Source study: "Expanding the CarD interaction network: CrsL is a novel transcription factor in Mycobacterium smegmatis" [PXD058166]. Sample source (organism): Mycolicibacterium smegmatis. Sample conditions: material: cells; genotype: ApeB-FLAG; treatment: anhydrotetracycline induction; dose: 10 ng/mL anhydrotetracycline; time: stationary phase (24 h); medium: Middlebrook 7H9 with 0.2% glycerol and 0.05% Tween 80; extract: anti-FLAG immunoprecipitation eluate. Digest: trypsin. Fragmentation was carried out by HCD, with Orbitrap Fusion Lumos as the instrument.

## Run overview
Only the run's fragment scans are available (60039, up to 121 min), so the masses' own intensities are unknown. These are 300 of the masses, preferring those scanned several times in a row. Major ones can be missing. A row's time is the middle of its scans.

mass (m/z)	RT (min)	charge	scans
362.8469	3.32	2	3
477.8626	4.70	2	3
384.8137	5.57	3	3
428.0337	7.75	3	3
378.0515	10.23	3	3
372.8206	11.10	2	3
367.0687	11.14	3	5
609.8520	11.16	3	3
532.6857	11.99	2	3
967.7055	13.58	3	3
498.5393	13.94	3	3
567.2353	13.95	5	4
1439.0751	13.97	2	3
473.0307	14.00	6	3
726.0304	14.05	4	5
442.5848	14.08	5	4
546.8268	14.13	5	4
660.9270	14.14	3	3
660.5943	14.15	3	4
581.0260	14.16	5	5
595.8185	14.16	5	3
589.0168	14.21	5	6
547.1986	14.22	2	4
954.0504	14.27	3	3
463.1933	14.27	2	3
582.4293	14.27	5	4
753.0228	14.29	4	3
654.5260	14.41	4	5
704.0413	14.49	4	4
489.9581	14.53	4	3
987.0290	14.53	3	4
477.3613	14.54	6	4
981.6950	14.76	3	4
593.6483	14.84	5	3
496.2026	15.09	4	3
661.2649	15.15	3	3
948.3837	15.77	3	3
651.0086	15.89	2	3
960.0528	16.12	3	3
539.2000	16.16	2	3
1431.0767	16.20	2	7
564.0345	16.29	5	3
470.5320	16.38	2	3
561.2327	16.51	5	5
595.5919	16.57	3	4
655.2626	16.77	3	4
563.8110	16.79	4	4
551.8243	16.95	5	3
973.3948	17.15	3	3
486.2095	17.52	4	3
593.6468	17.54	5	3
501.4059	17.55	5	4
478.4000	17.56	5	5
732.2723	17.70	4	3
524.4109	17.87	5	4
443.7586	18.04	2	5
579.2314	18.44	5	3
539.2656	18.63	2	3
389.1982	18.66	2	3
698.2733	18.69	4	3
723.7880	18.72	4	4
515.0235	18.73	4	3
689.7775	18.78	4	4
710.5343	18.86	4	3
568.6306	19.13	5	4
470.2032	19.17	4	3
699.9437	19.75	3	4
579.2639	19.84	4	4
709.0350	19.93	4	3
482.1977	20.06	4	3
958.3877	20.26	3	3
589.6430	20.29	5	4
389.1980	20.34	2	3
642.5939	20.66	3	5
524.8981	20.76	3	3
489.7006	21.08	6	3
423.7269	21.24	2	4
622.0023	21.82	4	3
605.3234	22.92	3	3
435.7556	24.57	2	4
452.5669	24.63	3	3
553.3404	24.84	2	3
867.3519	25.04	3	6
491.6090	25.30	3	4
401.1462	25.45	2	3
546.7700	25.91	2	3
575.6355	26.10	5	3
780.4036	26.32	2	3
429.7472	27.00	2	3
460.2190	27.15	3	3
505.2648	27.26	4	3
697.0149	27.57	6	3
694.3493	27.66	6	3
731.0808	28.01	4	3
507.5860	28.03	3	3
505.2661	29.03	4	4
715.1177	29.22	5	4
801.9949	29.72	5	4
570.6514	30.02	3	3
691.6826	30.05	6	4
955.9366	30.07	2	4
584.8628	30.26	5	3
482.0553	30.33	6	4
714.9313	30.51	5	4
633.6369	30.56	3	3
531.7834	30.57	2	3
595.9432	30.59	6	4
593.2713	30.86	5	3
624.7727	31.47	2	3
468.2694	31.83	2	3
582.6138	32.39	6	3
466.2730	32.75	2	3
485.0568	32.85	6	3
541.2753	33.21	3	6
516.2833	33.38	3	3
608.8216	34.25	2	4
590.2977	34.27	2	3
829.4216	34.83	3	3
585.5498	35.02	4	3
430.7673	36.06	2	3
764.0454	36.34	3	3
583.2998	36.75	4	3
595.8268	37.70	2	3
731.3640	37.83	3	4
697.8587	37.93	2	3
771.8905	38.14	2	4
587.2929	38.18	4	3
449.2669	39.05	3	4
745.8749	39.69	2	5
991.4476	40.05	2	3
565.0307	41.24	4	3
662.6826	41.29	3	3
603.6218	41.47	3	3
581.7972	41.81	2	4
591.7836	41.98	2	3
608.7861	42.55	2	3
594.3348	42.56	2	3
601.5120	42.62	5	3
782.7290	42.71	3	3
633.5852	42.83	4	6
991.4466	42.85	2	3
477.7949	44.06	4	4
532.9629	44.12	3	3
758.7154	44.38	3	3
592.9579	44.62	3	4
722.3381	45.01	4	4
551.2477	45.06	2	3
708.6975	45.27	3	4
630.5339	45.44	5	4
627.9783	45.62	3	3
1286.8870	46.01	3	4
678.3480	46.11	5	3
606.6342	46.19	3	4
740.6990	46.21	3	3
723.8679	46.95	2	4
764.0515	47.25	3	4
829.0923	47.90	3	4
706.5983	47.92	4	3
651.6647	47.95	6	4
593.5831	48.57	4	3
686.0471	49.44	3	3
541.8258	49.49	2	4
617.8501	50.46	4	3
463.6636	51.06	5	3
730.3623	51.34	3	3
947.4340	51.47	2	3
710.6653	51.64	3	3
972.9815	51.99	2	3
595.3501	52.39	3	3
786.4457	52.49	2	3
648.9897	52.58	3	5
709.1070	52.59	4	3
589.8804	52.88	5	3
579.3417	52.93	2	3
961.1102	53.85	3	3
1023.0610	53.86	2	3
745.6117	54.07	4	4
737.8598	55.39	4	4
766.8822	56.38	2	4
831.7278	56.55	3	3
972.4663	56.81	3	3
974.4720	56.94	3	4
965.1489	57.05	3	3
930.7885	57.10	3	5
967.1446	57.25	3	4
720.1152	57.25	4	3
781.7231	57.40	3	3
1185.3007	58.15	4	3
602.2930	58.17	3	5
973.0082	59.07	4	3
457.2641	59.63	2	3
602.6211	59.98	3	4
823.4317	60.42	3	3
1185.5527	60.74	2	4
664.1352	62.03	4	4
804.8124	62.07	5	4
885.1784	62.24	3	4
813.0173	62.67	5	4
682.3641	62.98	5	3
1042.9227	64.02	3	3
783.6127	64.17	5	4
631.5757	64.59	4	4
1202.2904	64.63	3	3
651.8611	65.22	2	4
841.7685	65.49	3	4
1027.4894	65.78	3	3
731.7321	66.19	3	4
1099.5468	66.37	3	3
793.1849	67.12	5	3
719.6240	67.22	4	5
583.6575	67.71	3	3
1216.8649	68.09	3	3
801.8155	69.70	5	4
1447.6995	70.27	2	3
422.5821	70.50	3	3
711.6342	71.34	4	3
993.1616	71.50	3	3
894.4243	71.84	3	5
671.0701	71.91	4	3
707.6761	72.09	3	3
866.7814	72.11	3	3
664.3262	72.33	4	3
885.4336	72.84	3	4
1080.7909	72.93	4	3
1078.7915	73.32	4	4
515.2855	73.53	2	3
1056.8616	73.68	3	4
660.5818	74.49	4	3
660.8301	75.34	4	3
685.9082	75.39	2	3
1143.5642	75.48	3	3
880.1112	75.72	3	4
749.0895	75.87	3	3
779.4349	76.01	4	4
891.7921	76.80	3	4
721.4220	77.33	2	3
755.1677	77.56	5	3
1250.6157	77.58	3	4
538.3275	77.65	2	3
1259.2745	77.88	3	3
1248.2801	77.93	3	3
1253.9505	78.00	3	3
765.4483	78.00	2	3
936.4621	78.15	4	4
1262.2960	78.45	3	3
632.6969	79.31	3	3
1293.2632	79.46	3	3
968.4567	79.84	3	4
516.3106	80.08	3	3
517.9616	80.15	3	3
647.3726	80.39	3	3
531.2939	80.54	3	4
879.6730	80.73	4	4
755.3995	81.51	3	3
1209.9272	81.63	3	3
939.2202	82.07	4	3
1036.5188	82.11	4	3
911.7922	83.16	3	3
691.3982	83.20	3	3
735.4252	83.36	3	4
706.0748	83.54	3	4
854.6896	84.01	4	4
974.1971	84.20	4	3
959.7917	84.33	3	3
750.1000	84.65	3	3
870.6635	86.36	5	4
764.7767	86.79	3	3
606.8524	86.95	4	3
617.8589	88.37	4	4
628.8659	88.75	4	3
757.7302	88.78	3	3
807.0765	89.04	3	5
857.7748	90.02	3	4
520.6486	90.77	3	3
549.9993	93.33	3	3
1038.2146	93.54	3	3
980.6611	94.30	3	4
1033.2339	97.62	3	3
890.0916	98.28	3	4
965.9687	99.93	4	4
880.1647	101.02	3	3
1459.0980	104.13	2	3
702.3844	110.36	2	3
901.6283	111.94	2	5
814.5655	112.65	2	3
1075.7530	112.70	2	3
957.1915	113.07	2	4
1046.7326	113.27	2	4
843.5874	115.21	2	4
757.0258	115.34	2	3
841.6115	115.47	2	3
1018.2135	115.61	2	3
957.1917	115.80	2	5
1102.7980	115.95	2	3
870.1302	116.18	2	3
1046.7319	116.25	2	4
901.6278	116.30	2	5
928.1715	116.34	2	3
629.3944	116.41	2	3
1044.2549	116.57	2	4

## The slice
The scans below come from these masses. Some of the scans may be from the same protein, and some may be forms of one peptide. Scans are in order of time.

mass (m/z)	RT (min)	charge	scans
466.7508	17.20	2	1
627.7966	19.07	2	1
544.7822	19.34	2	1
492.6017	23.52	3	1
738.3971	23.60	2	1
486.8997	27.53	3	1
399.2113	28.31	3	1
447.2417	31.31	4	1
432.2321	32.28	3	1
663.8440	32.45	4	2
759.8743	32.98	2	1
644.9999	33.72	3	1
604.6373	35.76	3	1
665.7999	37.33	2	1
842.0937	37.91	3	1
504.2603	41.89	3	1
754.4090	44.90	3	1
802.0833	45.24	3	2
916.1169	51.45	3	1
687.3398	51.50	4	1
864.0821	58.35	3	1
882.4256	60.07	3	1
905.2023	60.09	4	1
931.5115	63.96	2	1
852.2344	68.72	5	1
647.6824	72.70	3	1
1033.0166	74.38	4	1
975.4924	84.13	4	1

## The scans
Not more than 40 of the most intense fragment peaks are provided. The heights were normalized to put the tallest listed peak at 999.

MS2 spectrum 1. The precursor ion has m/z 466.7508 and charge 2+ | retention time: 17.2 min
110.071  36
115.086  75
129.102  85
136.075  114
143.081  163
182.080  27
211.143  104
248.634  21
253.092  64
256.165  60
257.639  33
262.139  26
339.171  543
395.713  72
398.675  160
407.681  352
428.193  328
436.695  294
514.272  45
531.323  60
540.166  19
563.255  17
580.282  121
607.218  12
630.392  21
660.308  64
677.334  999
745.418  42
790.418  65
Match: AALPNRQY (confidence 99%)
Fragment matches:
115.09 a2
136.08 imm. Y
143.08 b2
182.08 y1
211.14 internal-LP
256.17 b3
339.17 y5^2
395.71 y6^2
563.26 y4-NH3
580.28 y4
660.31 y5-NH3
677.33 y5
790.42 y6

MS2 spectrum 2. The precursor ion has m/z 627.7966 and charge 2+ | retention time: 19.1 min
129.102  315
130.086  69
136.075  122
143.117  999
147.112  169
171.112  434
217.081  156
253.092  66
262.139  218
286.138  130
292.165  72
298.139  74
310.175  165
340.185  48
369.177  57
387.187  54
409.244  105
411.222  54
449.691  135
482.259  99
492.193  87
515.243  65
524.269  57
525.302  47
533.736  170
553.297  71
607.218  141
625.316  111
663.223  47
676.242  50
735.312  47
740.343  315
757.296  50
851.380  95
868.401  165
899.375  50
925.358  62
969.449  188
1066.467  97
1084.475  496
Match: AVDTQDTDVYK (confidence 99%)
Fragment matches:
129.10 y1-H2O
130.09 y1-NH3
136.08 imm. Y
143.12 a2
147.11 y1
171.11 b2
217.08 internal-DT
286.14 b3
292.17 y2-H2O
310.18 y2
369.18 b4-H2O
387.19 b4
409.24 y3
515.24 b5
524.27 y4
533.74 y9-H2O^2
625.32 y5
740.34 y6
851.38 y7-NH3
868.40 y7
969.45 y8
1066.47 y9-H2O
1084.48 y9

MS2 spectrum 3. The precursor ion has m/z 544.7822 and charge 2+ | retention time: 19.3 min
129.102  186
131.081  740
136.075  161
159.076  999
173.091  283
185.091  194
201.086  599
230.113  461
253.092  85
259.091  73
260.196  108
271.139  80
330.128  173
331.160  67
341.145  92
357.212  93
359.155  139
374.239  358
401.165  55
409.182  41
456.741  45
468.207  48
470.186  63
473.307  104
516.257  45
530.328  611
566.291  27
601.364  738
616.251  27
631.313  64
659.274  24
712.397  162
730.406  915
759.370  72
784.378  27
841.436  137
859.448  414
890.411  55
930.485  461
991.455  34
Match: SAAEEAGVNLK (confidence 99%)
Fragment matches:
129.10 y1-H2O
131.08 a2
159.08 b2
173.09 internal-AE-CO
201.09 internal-AE
230.11 b3
259.09 internal-EE
260.20 y2
271.14 internal-GVN
330.13 internal-AEE
331.16 a4
341.15 b4-H2O
357.21 y3-NH3
359.16 b4
374.24 y3
401.17 internal-AAEE
456.74 y9-H2O^2
470.19 b5-H2O
473.31 y4
530.33 y5
601.36 y6
616.25 b7
712.40 y7-H2O
730.41 y7
841.44 y8-H2O
859.45 y8
930.49 y9
Likely co-fragmented peptide: VTMQNLNDR, 2+, precursor 545.77. Ions: y5 631.31, y6 759.37, y7 890.41, y8 991.46

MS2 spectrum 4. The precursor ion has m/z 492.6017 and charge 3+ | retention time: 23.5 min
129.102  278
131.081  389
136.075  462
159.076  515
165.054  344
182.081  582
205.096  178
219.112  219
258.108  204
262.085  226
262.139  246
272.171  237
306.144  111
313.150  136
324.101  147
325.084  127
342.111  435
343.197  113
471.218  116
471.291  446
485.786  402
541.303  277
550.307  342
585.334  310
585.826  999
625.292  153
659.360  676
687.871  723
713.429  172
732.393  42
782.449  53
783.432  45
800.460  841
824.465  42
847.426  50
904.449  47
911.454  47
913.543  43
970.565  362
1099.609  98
Match: TGFAEGISKNPNLK (confidence 99%)
Fragment matches:
129.10 y1-H2O
131.08 a2
159.08 b2
205.10 internal-GF
219.11 internal-FA
258.11 internal-AEG
306.14 b3
471.29 y4
485.79 y9^2
541.30 y10-H2O^2
550.31 y10^2
585.33 y5
585.83 y11^2
659.36 y12^2
687.87 y13^2
713.43 y6
782.45 y7-H2O
783.43 y7-NH3
800.46 y7
913.54 y8
970.57 y9
1099.61 y10

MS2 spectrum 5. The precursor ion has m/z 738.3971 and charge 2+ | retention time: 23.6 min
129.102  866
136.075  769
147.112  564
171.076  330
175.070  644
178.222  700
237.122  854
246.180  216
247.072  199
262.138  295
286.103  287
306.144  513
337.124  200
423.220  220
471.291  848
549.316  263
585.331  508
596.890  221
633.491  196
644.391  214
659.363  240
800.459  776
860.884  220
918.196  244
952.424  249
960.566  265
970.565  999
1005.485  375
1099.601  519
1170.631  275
The same neutral mass as scan 4, at another charge and at about the same time. Shared peaks include scan 4's b3, y4, y5, y7, y9, y10 and y12^2.
Match: TGFAEGISKNPNLK (confidence 99%)
Fragment matches:
129.10 y1-H2O
147.11 y1
306.14 b3
471.29 y4
585.33 y5
659.36 y12^2
800.46 y7
970.57 y9
1005.49 b10
1099.60 y10
1170.63 y11

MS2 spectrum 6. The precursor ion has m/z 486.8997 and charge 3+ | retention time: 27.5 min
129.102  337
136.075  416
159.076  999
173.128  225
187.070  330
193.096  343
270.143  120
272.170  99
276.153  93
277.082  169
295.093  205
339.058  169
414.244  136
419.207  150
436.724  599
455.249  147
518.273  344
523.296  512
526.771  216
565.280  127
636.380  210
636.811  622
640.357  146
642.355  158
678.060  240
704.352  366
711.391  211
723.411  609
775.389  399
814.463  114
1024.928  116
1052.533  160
Match: DAGYDDVSIGYRK (confidence 90%)
Fragment matches:
129.10 y1-H2O
136.08 imm. Y
159.08 a2
187.07 b2
523.30 y4
526.77 y9^2
636.38 y5
636.81 y11^2
723.41 y6
1052.53 y9
Likely co-fragmented peptide: TPAWVM(+15.99)PR, 2+, precursor 487.25. Ions: b3 270.14, y2 272.17, y3 419.21, y4 518.27, y5 704.35, y6 775.39

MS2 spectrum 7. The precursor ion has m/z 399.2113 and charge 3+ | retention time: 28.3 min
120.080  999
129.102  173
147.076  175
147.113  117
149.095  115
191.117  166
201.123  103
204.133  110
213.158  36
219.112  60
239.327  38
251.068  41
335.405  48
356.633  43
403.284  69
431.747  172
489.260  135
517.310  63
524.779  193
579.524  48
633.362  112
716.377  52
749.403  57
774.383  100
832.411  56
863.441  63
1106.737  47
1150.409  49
Match: FADIFRGNAGK (confidence 99%)
Fragment matches:
120.08 imm. F
129.10 y1-H2O
147.11 y1
191.12 a2
204.13 y2
219.11 b2
431.75 y8^2
489.26 y9^2
524.78 y10^2
749.40 y7

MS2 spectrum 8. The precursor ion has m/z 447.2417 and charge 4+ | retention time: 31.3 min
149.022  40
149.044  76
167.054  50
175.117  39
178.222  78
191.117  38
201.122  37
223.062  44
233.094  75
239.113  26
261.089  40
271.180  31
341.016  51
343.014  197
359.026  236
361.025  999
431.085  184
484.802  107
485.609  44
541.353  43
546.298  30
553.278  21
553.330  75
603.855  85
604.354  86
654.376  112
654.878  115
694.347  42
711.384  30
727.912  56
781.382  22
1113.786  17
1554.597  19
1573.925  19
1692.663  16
Match: MEAFTTHTGIGVPLRR (confidence 99%)
Fragment matches:
175.12 y1
233.09 a2
261.09 b2
271.18 y4^2
484.80 y9^2
485.61 y13^3
541.35 y4
553.33 y10^2
603.86 y11^2
604.35 y11^2 M+1
654.38 y12^2
654.88 y12^2 M+1
727.91 y13^2

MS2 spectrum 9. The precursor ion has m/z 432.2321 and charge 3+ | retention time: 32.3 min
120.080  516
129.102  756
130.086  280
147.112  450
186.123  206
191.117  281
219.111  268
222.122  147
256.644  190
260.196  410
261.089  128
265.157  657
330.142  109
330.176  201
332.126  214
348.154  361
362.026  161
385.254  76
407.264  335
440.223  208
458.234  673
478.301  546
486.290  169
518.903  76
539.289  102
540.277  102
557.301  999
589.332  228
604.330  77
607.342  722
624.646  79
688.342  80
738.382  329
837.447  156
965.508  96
Match: SGGKQVMEAFLK (confidence 99%)
Fragment matches:
120.08 imm. F
129.10 y1-H2O
130.09 y1-NH3
147.11 y1
186.12 internal-GK
191.12 internal-AF-CO
219.11 internal-AF
260.20 y2
261.09 internal-ME
330.14 internal-EAF-H2O
330.18 b4
332.13 internal-MEA
348.15 internal-EAF
407.26 y3
440.22 b5-H2O
458.23 b5
478.30 y4
539.29 b6-H2O
540.28 b6-NH3
557.30 b6
589.33 y5-H2O
604.33 y11^2
607.34 y5
688.34 b7
738.38 y6
837.45 y7
965.51 y8

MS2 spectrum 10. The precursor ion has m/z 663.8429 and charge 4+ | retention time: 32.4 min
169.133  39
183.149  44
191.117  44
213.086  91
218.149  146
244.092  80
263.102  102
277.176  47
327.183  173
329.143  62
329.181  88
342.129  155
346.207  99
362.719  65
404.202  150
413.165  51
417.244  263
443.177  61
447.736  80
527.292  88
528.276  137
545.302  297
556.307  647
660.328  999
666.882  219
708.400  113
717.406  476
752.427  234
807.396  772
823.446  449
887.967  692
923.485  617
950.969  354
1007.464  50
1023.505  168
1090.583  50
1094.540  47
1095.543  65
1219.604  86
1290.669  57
Match: KVAAGEPVPERVVTPDEAFDQAQAK (confidence 90%)
Fragment matches:
213.09 internal-PD
218.15 y2
244.09 internal-DQ
263.10 internal-FD
327.18 b7^2
329.14 internal-AAGE
329.18 y3-NH3
342.13 internal-PDE
346.21 y3
404.20 y7^2
413.17 internal-PDEA
417.24 y4
443.18 internal-TPDE
528.28 y5-NH3
545.30 y5
556.31 b6
660.33 y6
666.88 b13^2
708.40 b14-H2O^2
717.41 b14^2
752.43 b8
807.40 y7
823.45 b16^2
887.97 b17^2
923.49 b18^2
950.97 y17^2

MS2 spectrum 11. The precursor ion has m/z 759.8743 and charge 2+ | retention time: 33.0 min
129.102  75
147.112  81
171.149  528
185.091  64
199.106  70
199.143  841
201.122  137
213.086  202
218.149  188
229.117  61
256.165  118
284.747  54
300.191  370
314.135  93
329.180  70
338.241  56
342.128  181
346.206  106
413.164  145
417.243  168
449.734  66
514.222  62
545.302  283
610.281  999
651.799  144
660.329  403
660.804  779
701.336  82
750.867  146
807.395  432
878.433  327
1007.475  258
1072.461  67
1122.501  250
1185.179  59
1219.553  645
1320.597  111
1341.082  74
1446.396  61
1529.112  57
Relative to scan 10, this peptide measures about 1133.61 Da lighter. The peaks in common include scan 10's y2, y3, y4, y5, y6 and y7.
Match: VVTPDEAFDQAQAK (confidence 99%)
Fragment matches:
129.10 y1-H2O
147.11 y1
171.15 a2
185.09 internal-PD-CO
199.11 internal-TP
199.14 b2
201.12 y2-NH3
213.09 internal-PD
218.15 y2
300.19 b3
314.14 internal-TPD
329.18 y3-NH3
342.13 internal-PDE
346.21 y3
413.16 internal-PDEA
417.24 y4
545.30 y5
610.28 y11^2
651.80 y12-H2O^2
660.33 y6
660.80 y12^2
701.34 y13-H2O^2
750.87 precursor-H2O^2
807.40 y7
878.43 y8
1007.48 y9
1122.50 y10
1219.55 y11
1320.60 y12

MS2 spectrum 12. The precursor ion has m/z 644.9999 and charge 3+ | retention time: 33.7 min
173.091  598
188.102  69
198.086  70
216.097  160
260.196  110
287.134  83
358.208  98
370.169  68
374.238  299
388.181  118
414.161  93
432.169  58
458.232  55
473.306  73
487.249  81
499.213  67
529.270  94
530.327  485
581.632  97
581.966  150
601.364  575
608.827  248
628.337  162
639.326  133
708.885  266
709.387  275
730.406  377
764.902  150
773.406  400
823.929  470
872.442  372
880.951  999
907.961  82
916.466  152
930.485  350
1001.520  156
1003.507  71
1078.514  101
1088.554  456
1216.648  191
Compared with scan 3, this peptide measures about 844.43 Da heavier. The peaks in common include scan 3's y2, y3, y4, y5, y6, y7 and y9. Shifted by that mass: scan 3's b2 to 1003.51 (b10 here).
Match: TANTESIKSAAEEAGVNLK (confidence 99%)
Fragment matches:
173.09 b2
188.10 internal-NT-CO
198.09 internal-NT-H2O
216.10 internal-NT
260.20 y2
287.13 b3
358.21 internal-KSAA
370.17 b4-H2O
374.24 y3
388.18 b4
432.17 internal-NTES
473.31 y4
499.21 b5-H2O
530.33 y5
601.36 y6
608.83 y12^2
639.33 precursor-NH3^3
708.89 y14^2
709.39 y14^2 M+1
730.41 y7
773.41 y15^2
823.93 y16^2
872.44 y17-NH3^2
880.95 y17^2
907.96 y18-NH3^2
916.47 y18^2
930.49 y9
1001.52 y10
1003.51 b10
1088.55 y11
1216.65 y12

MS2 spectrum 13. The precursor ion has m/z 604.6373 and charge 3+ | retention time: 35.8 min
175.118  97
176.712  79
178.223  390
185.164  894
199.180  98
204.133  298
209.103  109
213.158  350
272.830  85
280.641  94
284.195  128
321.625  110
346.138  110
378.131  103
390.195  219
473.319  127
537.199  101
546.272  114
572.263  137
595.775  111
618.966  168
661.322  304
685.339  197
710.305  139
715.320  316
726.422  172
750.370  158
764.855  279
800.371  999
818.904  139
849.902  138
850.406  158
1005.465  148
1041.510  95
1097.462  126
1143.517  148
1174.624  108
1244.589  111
Match: IVAVDATHDGMQALADGK (confidence 90%)
Fragment matches:
185.16 a2
204.13 y2
213.16 b2
284.20 b3
390.20 y4
685.34 y7-NH3
715.32 y14^2
764.86 y15^2
800.37 y16^2
849.90 y17^2
850.41 y17^2 M+1
1005.47 y10

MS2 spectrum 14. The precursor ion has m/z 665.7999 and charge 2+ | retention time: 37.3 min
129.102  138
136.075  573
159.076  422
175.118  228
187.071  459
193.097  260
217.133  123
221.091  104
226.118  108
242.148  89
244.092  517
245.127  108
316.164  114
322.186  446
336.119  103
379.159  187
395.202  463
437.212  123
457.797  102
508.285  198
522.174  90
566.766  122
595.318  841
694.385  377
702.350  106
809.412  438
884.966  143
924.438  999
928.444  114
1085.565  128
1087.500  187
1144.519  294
Compared with scan 6, the neutral mass is about 128.09 Da lighter. Recurring here: that scan's b2. Shifted by that mass: that scan's y4 to 395.20 (y3 here), y5 to 508.29 (y4 here), y6 to 595.32 (y5 here), y9 to 924.44 (y8 here).
Match: DAGYDDVSIGYR (confidence 99%)
Fragment matches:
136.08 imm. Y
159.08 a2
175.12 y1
187.07 b2
193.10 internal-GY-CO
221.09 internal-GY
244.09 b3
336.12 internal-GYD
395.20 y3
508.29 y4
595.32 y5
694.39 y6
809.41 y7
924.44 y8
1087.50 y9
1144.52 y10

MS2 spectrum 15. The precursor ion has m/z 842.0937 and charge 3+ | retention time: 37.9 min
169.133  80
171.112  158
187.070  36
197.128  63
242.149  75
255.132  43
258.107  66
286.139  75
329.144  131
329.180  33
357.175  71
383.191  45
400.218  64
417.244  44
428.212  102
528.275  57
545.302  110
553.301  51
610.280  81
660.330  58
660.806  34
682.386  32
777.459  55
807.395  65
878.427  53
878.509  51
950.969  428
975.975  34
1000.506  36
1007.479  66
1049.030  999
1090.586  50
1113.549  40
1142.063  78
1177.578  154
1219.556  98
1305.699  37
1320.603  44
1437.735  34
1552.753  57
Relative to scan 10, the neutral mass is about 128.08 Da lighter. The peaks in common include scan 10's y4, y5, y6, y7 and y17^2. Moved by the same mass: scan 10's b6 to 428.21 (b5 here).
Match: VAAGEPVPERVVTPDEAFDQAQAK (confidence 99%)
Fragment matches:
169.13 internal-PV-CO
171.11 b2
187.07 internal-GE
197.13 internal-PV
242.15 b3
258.11 internal-AGE
329.14 internal-AAGE
329.18 y3-NH3
383.19 internal-GEPV
400.22 y4-NH3
417.24 y4
428.21 b5
528.28 y5-NH3
545.30 y5
553.30 b11^2
610.28 y11^2
660.33 y6
660.81 y12^2
682.39 internal-PERVVT
807.40 y7
878.43 y8
950.97 y17^2
1000.51 y18^2
1007.48 y9
1049.03 y19^2
1113.55 y20^2
1142.06 y21^2
1177.58 y22^2
1219.56 y11
1305.70 b13
1320.60 y12

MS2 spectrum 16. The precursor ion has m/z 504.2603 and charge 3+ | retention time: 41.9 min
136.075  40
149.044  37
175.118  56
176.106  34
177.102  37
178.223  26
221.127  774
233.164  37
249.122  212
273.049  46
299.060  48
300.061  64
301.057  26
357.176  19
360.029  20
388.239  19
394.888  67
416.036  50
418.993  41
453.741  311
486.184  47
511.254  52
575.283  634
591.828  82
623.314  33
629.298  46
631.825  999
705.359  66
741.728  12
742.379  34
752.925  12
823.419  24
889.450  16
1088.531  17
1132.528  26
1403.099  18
Match: TFIGADFIEEGRR (confidence 99%)
Fragment matches:
175.12 y1
221.13 a2
249.12 b2
357.18 internal-IGAD
388.24 y3
453.74 y7^2
511.25 y8^2
575.28 y10^2
623.31 y11-NH3^2
629.30 y5-NH3
631.83 y11^2
705.36 y12^2
742.38 y6-NH3
889.45 y7-NH3
1132.53 y10-NH3

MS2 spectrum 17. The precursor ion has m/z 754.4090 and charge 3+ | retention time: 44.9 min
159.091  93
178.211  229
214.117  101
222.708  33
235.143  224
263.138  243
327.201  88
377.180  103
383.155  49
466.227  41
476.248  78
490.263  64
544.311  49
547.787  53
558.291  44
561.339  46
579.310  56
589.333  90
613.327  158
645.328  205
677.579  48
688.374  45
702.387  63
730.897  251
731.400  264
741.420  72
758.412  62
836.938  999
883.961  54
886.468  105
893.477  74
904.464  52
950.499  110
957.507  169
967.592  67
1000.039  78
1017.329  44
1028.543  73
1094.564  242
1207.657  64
Match: VYVNLPDGPVIHAQLPSSQAR (confidence 99%)
Fragment matches:
214.12 internal-VN
235.14 a2
263.14 b2
327.20 internal-VNL
377.18 internal-YVN
466.23 internal-PDGPV
476.25 b4
490.26 internal-YVNL
547.79 y10^2
561.34 a5
579.31 internal-PDGPVI
589.33 b5
645.33 y6
688.37 b13^2
702.39 y13^2
730.90 y14^2
731.40 y14^2 M+1
758.41 y7
836.94 y16^2
886.47 y8
893.48 y17^2
950.50 y18^2
957.51 y9
1000.04 y19^2
1094.56 y10
1207.66 y11

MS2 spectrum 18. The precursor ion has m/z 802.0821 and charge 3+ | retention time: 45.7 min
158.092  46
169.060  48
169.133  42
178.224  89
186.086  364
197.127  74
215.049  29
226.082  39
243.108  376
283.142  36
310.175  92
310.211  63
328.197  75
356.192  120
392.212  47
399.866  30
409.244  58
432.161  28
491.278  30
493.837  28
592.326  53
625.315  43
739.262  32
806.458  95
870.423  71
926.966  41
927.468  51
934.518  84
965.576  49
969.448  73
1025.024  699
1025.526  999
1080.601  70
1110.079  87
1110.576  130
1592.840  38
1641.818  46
Compared with scan 2, the neutral mass is about 1149.65 Da heavier. Shared peaks include scan 2's y2, y3, y5 and y8.
Match: NAGIPVILTDRAVDTQDTDVYK (confidence 90%)
Fragment matches:
158.09 a2
169.06 b2-NH3
169.13 internal-PV-CO
186.09 b2
197.13 internal-PV
226.08 b3-NH3
243.11 b3
310.18 y2
310.21 internal-IPV
328.20 a4
356.19 b4
392.21 y3-NH3
409.24 y3
625.32 y5
870.42 y15^2
926.97 y16^2
927.47 y16^2 M+1
969.45 y8
1025.02 y18^2
1025.53 y18^2 M+1
1110.08 y20^2
1110.58 y20^2 M+1

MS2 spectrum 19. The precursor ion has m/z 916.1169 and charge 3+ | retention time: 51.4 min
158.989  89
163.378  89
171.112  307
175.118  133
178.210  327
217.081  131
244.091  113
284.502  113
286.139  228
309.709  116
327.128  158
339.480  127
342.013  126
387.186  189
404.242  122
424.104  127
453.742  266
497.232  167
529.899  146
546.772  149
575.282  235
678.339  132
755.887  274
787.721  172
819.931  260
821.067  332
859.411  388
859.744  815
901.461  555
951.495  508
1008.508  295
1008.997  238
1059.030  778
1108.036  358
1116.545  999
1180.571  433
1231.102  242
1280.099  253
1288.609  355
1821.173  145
Compared with scan 16, the neutral mass is about 1235.57 Da heavier. The peaks in common include scan 16's y1, y7^2 and y10^2.
Match: AVDTQDTDVYKTFIGADFIEEGRR (confidence 99%)
Fragment matches:
171.11 b2
175.12 y1
217.08 internal-DT
244.09 internal-QD
286.14 b3
387.19 b4
453.74 y7^2
497.23 b5-H2O
546.77 y9^2
575.28 y10^2
755.89 y13^2
819.93 y14^2
821.07 y21^3
859.41 y22^3
859.74 y22^3 M+1
901.46 y15^2
1008.51 y17^2
1059.03 y18^2
1108.04 y19-NH3^2
1116.55 y19^2
1180.57 y20^2
1231.10 y21^2
1280.10 y22-NH3^2
1288.61 y22^2

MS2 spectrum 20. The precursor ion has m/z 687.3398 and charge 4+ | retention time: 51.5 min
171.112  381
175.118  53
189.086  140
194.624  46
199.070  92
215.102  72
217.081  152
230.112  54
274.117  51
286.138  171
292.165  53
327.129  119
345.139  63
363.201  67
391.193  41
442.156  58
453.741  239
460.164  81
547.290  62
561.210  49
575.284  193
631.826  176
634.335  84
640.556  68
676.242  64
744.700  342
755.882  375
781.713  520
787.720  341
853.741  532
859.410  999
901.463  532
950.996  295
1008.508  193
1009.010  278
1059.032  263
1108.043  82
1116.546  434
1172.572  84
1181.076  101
Same neutral mass as scan 19, in a different charge state and at about the same time. Recurring here: that scan's y7^2, y10^2, y13^2, y15^2, y17^2, y18^2, y19^2 and y22^3.
Match: AVDTQDTDVYKTFIGADFIEEGRR (confidence 99%)
Fragment matches:
171.11 b2
175.12 y1
189.09 internal-DT-CO
194.62 y3^2
199.07 internal-DT-H2O
215.10 internal-VD
217.08 internal-DT
230.11 internal-TQ
286.14 b3
292.17 internal-YK
327.13 internal-DTQ-H2O
345.14 internal-DTQ
453.74 y7^2
460.16 internal-DTQD
575.28 y10^2
631.83 y11^2
634.34 y16^3
744.70 y19^3
755.88 y13^2
859.41 y22^3
901.46 y15^2
951.00 y16^2
1008.51 y17^2
1009.01 y17^2 M+1
1059.03 y18^2
1108.04 y19-NH3^2
1116.55 y19^2

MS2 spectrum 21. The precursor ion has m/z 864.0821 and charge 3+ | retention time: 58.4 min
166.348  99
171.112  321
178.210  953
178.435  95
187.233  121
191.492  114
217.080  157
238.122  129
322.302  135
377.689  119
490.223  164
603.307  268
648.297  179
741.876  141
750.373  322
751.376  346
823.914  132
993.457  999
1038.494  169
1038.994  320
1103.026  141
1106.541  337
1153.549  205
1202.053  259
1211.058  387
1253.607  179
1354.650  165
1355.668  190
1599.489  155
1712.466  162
Relative to scan 19, this peptide measures about 156.10 Da lighter. The peaks in common include that scan's b2. Moved by the same mass, divided by the ion's charge: that scan's y14^2 to 741.88 (y13^2 here), y19^2 to 1038.49 (y18^2 here).
Match: AVDTQDTDVYKTFIGADFIEEGR (confidence 90%)
Fragment matches:
171.11 b2
217.08 internal-DT
490.22 y4
603.31 y5
741.88 y13^2
750.37 y6
993.46 y9
1038.49 y18^2
1038.99 y18^2 M+1
1106.54 y10
1202.05 y21-NH3^2
1253.61 y11
1354.65 y12

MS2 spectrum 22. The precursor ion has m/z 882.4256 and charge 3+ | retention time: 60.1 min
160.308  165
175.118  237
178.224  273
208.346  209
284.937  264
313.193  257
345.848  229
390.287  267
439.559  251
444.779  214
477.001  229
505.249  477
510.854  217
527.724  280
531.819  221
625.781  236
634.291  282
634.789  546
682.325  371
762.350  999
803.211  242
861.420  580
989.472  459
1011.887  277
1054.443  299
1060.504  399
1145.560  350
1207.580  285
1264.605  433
Match: APGSEGGSAPDGALTLGFAQVGAESGWR (confidence 90%)
Fragment matches:
175.12 y1
505.25 y4
634.29 y5
762.35 y7
861.42 y8
989.47 y9
1054.44 b13
1060.50 y10
1207.58 y11
1264.61 y12

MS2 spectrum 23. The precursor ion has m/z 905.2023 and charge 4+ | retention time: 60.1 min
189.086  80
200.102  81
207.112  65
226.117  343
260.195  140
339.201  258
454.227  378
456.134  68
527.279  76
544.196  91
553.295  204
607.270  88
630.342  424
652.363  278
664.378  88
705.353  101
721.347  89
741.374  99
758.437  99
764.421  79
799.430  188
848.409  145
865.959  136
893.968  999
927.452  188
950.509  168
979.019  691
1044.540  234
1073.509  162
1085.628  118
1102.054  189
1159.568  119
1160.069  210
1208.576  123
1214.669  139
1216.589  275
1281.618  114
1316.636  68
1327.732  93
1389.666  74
Match: STPQIDVVFAQNDDMGLGAMEAIEAAGKKPGTDIK (confidence 99%)
Fragment matches:
189.09 b2
200.10 internal-AQ
226.12 internal-PQ
260.20 y2
339.20 internal-PQI
454.23 internal-PQID
527.28 b5
553.30 internal-PQIDV
630.34 y6
652.36 internal-PQIDVV
664.38 y13^2
741.37 b7
758.44 y7
764.42 y15^2
893.97 y18^2
950.51 y19^2
979.02 y20^2
1044.54 y21^2
1085.63 y11
1102.05 y22^2
1159.57 y23^2
1160.07 y23^2 M+1
1214.67 y12
1216.59 y24^2
1389.67 y27^2

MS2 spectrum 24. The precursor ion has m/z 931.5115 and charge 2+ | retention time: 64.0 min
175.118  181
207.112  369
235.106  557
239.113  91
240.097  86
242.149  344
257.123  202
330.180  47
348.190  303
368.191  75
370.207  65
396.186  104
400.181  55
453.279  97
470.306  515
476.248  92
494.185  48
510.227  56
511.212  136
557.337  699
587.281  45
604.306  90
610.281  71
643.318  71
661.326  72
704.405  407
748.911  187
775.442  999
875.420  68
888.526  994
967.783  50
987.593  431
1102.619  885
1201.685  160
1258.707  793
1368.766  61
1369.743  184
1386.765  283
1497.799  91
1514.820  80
Match: SFIQQGVDVIAFSPVVR (confidence 99%)
Fragment matches:
175.12 y1
207.11 a2
235.11 b2
242.15 internal-IQ
257.12 internal-QQ
330.18 b3-H2O
348.19 b3
370.21 internal-IQQ
400.18 internal-QGVD
453.28 y4-NH3
470.31 y4
476.25 b4
557.34 y5
587.28 b5-NH3
604.31 b5
643.32 b6-H2O
661.33 b6
704.41 y6
748.91 y14-H2O^2
775.44 y7
875.42 b8
888.53 y8
987.59 y9
1102.62 y10
1201.69 y11
1258.71 y12
1368.77 y13-H2O
1369.74 y13-NH3
1386.77 y13
1497.80 y14-NH3
1514.82 y14

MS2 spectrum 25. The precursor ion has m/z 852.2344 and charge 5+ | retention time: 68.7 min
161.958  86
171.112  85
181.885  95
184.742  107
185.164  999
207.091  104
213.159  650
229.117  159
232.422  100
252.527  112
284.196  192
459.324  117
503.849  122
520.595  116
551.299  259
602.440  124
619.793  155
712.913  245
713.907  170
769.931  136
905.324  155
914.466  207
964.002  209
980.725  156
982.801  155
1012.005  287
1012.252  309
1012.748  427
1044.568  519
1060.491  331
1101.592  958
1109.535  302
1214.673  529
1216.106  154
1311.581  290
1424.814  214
Match: IVAVDATHDGMQALADGKFNYIVEC(+57.02)NPLLGPELMDLAKK (confidence 90%)
Fragment matches:
171.11 internal-VA
185.16 a2
213.16 b2
229.12 internal-VE
284.20 b3
459.32 y4
551.30 y10^2
619.79 b12^2
712.91 y13^2
769.93 y14^2
914.47 y16^2
964.00 y17^2
1044.57 y9
1101.59 y10
1109.54 b21^2
1214.67 y11
1424.81 y13

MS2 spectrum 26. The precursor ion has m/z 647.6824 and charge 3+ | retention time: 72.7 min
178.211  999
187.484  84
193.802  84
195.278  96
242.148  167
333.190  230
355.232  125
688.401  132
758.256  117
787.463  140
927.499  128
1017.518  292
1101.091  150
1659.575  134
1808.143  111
Match: AGLLAAEVAQDDVELLWK (confidence 90%)
Fragment matches:
242.15 b3
333.19 y2
355.23 b4
688.40 y5
787.46 y6
1017.52 y8

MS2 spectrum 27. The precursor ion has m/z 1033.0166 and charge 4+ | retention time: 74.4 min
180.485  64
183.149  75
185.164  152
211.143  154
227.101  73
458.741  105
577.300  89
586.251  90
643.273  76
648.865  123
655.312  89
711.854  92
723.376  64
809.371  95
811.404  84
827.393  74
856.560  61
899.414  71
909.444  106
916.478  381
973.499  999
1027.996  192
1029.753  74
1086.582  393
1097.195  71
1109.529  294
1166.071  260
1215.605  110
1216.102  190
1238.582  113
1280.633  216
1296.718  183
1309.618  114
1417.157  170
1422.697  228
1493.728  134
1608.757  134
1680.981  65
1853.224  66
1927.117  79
Compared with scan 25, this peptide measures about 128.10 Da lighter. Shared peaks include that scan's b21^2. Shifted by that mass, divided by the ion's charge: that scan's y9 to 916.48 (y8 here), y10 to 973.50 (y9 here), y11 to 1086.58 (y10 here), y13 to 1296.72 (y12 here), y13^2 to 648.87 (y12^2 here).
Match: IVAVDATHDGMQALADGKFNYIVEC(+57.02)NPLLGPELMDLAK (confidence 90%)
Fragment matches:
183.15 internal-PL-CO
185.16 a2
211.14 internal-PL
227.10 internal-PE
458.74 y8^2
577.30 y5
586.25 internal-PELMD
648.87 y12^2
655.31 b13^2
711.85 b14^2
916.48 y8
973.50 y9
1028.00 b20^2
1086.58 y10
1109.53 b21^2
1166.07 b22^2
1215.61 b23^2
1216.10 b23^2 M+1
1238.58 b12
1296.72 y12
1309.62 b13
1417.16 b26^2
1422.70 b14
1493.73 b15
1608.76 b16

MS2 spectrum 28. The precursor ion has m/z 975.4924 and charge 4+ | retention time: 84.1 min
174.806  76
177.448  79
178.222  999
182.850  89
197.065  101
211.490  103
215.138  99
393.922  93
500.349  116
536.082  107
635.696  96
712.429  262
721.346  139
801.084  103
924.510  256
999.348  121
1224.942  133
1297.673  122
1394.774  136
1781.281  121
Match: ELANGATAEQLIEAVTVDGISENLYTSGQPDPDLVIR (confidence 60%)
Fragment matches:
215.14 a2
500.35 y4
712.43 y6
924.51 y8
1297.67 y12

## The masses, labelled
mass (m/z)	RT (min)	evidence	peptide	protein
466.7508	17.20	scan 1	AALPNRQY	ABC transporter periplasmic-binding protein YtfQ (A0QT50)
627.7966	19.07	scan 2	AVDTQDTDVYK	ABC transporter periplasmic-binding protein YtfQ (A0QT50)
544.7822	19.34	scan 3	SAAEEAGVNLK	ABC transporter periplasmic-binding protein YtfQ (A0QT50)
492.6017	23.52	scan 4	TGFAEGISKNPNLK	ABC transporter periplasmic-binding protein YtfQ (A0QT50)
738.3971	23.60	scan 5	TGFAEGISKNPNLK	ABC transporter periplasmic-binding protein YtfQ (A0QT50)
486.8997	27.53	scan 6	DAGYDDVSIGYRK	uppS
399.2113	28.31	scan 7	FADIFRGNAGK	leuD
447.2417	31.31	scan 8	MEAFTTHTGIGVPLRR	leuD
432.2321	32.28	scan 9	SGGKQVMEAFLK	ABC transporter periplasmic-binding protein YtfQ (A0QT50)
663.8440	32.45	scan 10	KVAAGEPVPERVVTPDEAFDQAQAK	ABC transporter periplasmic-binding protein YtfQ (A0QT50)
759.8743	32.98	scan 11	VVTPDEAFDQAQAK	ABC transporter periplasmic-binding protein YtfQ (A0QT50)
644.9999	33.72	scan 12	TANTESIKSAAEEAGVNLK	ABC transporter periplasmic-binding protein YtfQ (A0QT50)
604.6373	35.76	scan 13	IVAVDATHDGMQALADGK	ABC transporter periplasmic-binding protein YtfQ (A0QT50)
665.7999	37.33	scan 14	DAGYDDVSIGYR	uppS
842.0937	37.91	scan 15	VAAGEPVPERVVTPDEAFDQAQAK	ABC transporter periplasmic-binding protein YtfQ (A0QT50)
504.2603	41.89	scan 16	TFIGADFIEEGRR	ABC transporter periplasmic-binding protein YtfQ (A0QT50)
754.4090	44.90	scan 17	VYVNLPDGPVIHAQLPSSQAR	ABC-type quaternary amine transporter (A0R6E6)
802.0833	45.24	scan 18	NAGIPVILTDRAVDTQDTDVYK	ABC transporter periplasmic-binding protein YtfQ (A0QT50)
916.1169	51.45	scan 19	AVDTQDTDVYKTFIGADFIEEGRR	ABC transporter periplasmic-binding protein YtfQ (A0QT50)
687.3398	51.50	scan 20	AVDTQDTDVYKTFIGADFIEEGRR	ABC transporter periplasmic-binding protein YtfQ (A0QT50)
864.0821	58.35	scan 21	AVDTQDTDVYKTFIGADFIEEGR	ABC transporter periplasmic-binding protein YtfQ (A0QT50)
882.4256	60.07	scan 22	APGSEGGSAPDGALTLGFAQVGAESGWR	ABC transporter periplasmic-binding protein YtfQ (A0QT50)
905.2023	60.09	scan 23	STPQIDVVFAQNDDMGLGAMEAIEAAGKKPGTDIK	ABC transporter periplasmic-binding protein YtfQ (A0QT50)
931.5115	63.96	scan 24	SFIQQGVDVIAFSPVVR	ABC transporter periplasmic-binding protein YtfQ (A0QT50)
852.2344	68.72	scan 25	IVAVDATHDGMQALADGKFNYIVEC(+57.02)NPLLGPELMDLAKK	ABC transporter periplasmic-binding protein YtfQ (A0QT50)
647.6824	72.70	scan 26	AGLLAAEVAQDDVELLWK	leuD
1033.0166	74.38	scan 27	IVAVDATHDGMQALADGKFNYIVEC(+57.02)NPLLGPELMDLAK	ABC transporter periplasmic-binding protein YtfQ (A0QT50)
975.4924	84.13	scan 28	ELANGATAEQLIEAVTVDGISENLYTSGQPDPDLVIR (uncertain)	uppS, if the peptide is right

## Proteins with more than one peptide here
- Scans 1, 2, 3, 4, 5, 9, 10, 11, 12, 13, 15, 16, 18, 19, 20, 21, 22, 23, 24, 25 and 27: 19 peptides of ABC transporter periplasmic-binding protein YtfQ (MSMEG_1712, A0QT50). These scans cover residues 26-72, 89-105, 117-151, 186-199 and 211-328 of its 328 residues.
- Scans 6 and 14: 2 peptides of (2Z,6E)-farnesyl diphosphate synthase (uppS, A0R2W4). These scans cover residues 48-60 of its 263 residues. Scan 28 may belong here too.
- Scans 7, 8 and 26: 3 peptides of 3-isopropylmalate dehydratase small subunit (leuD, A0QUZ0). These scans cover residues 1-16 and 97-125 of its 197 residues.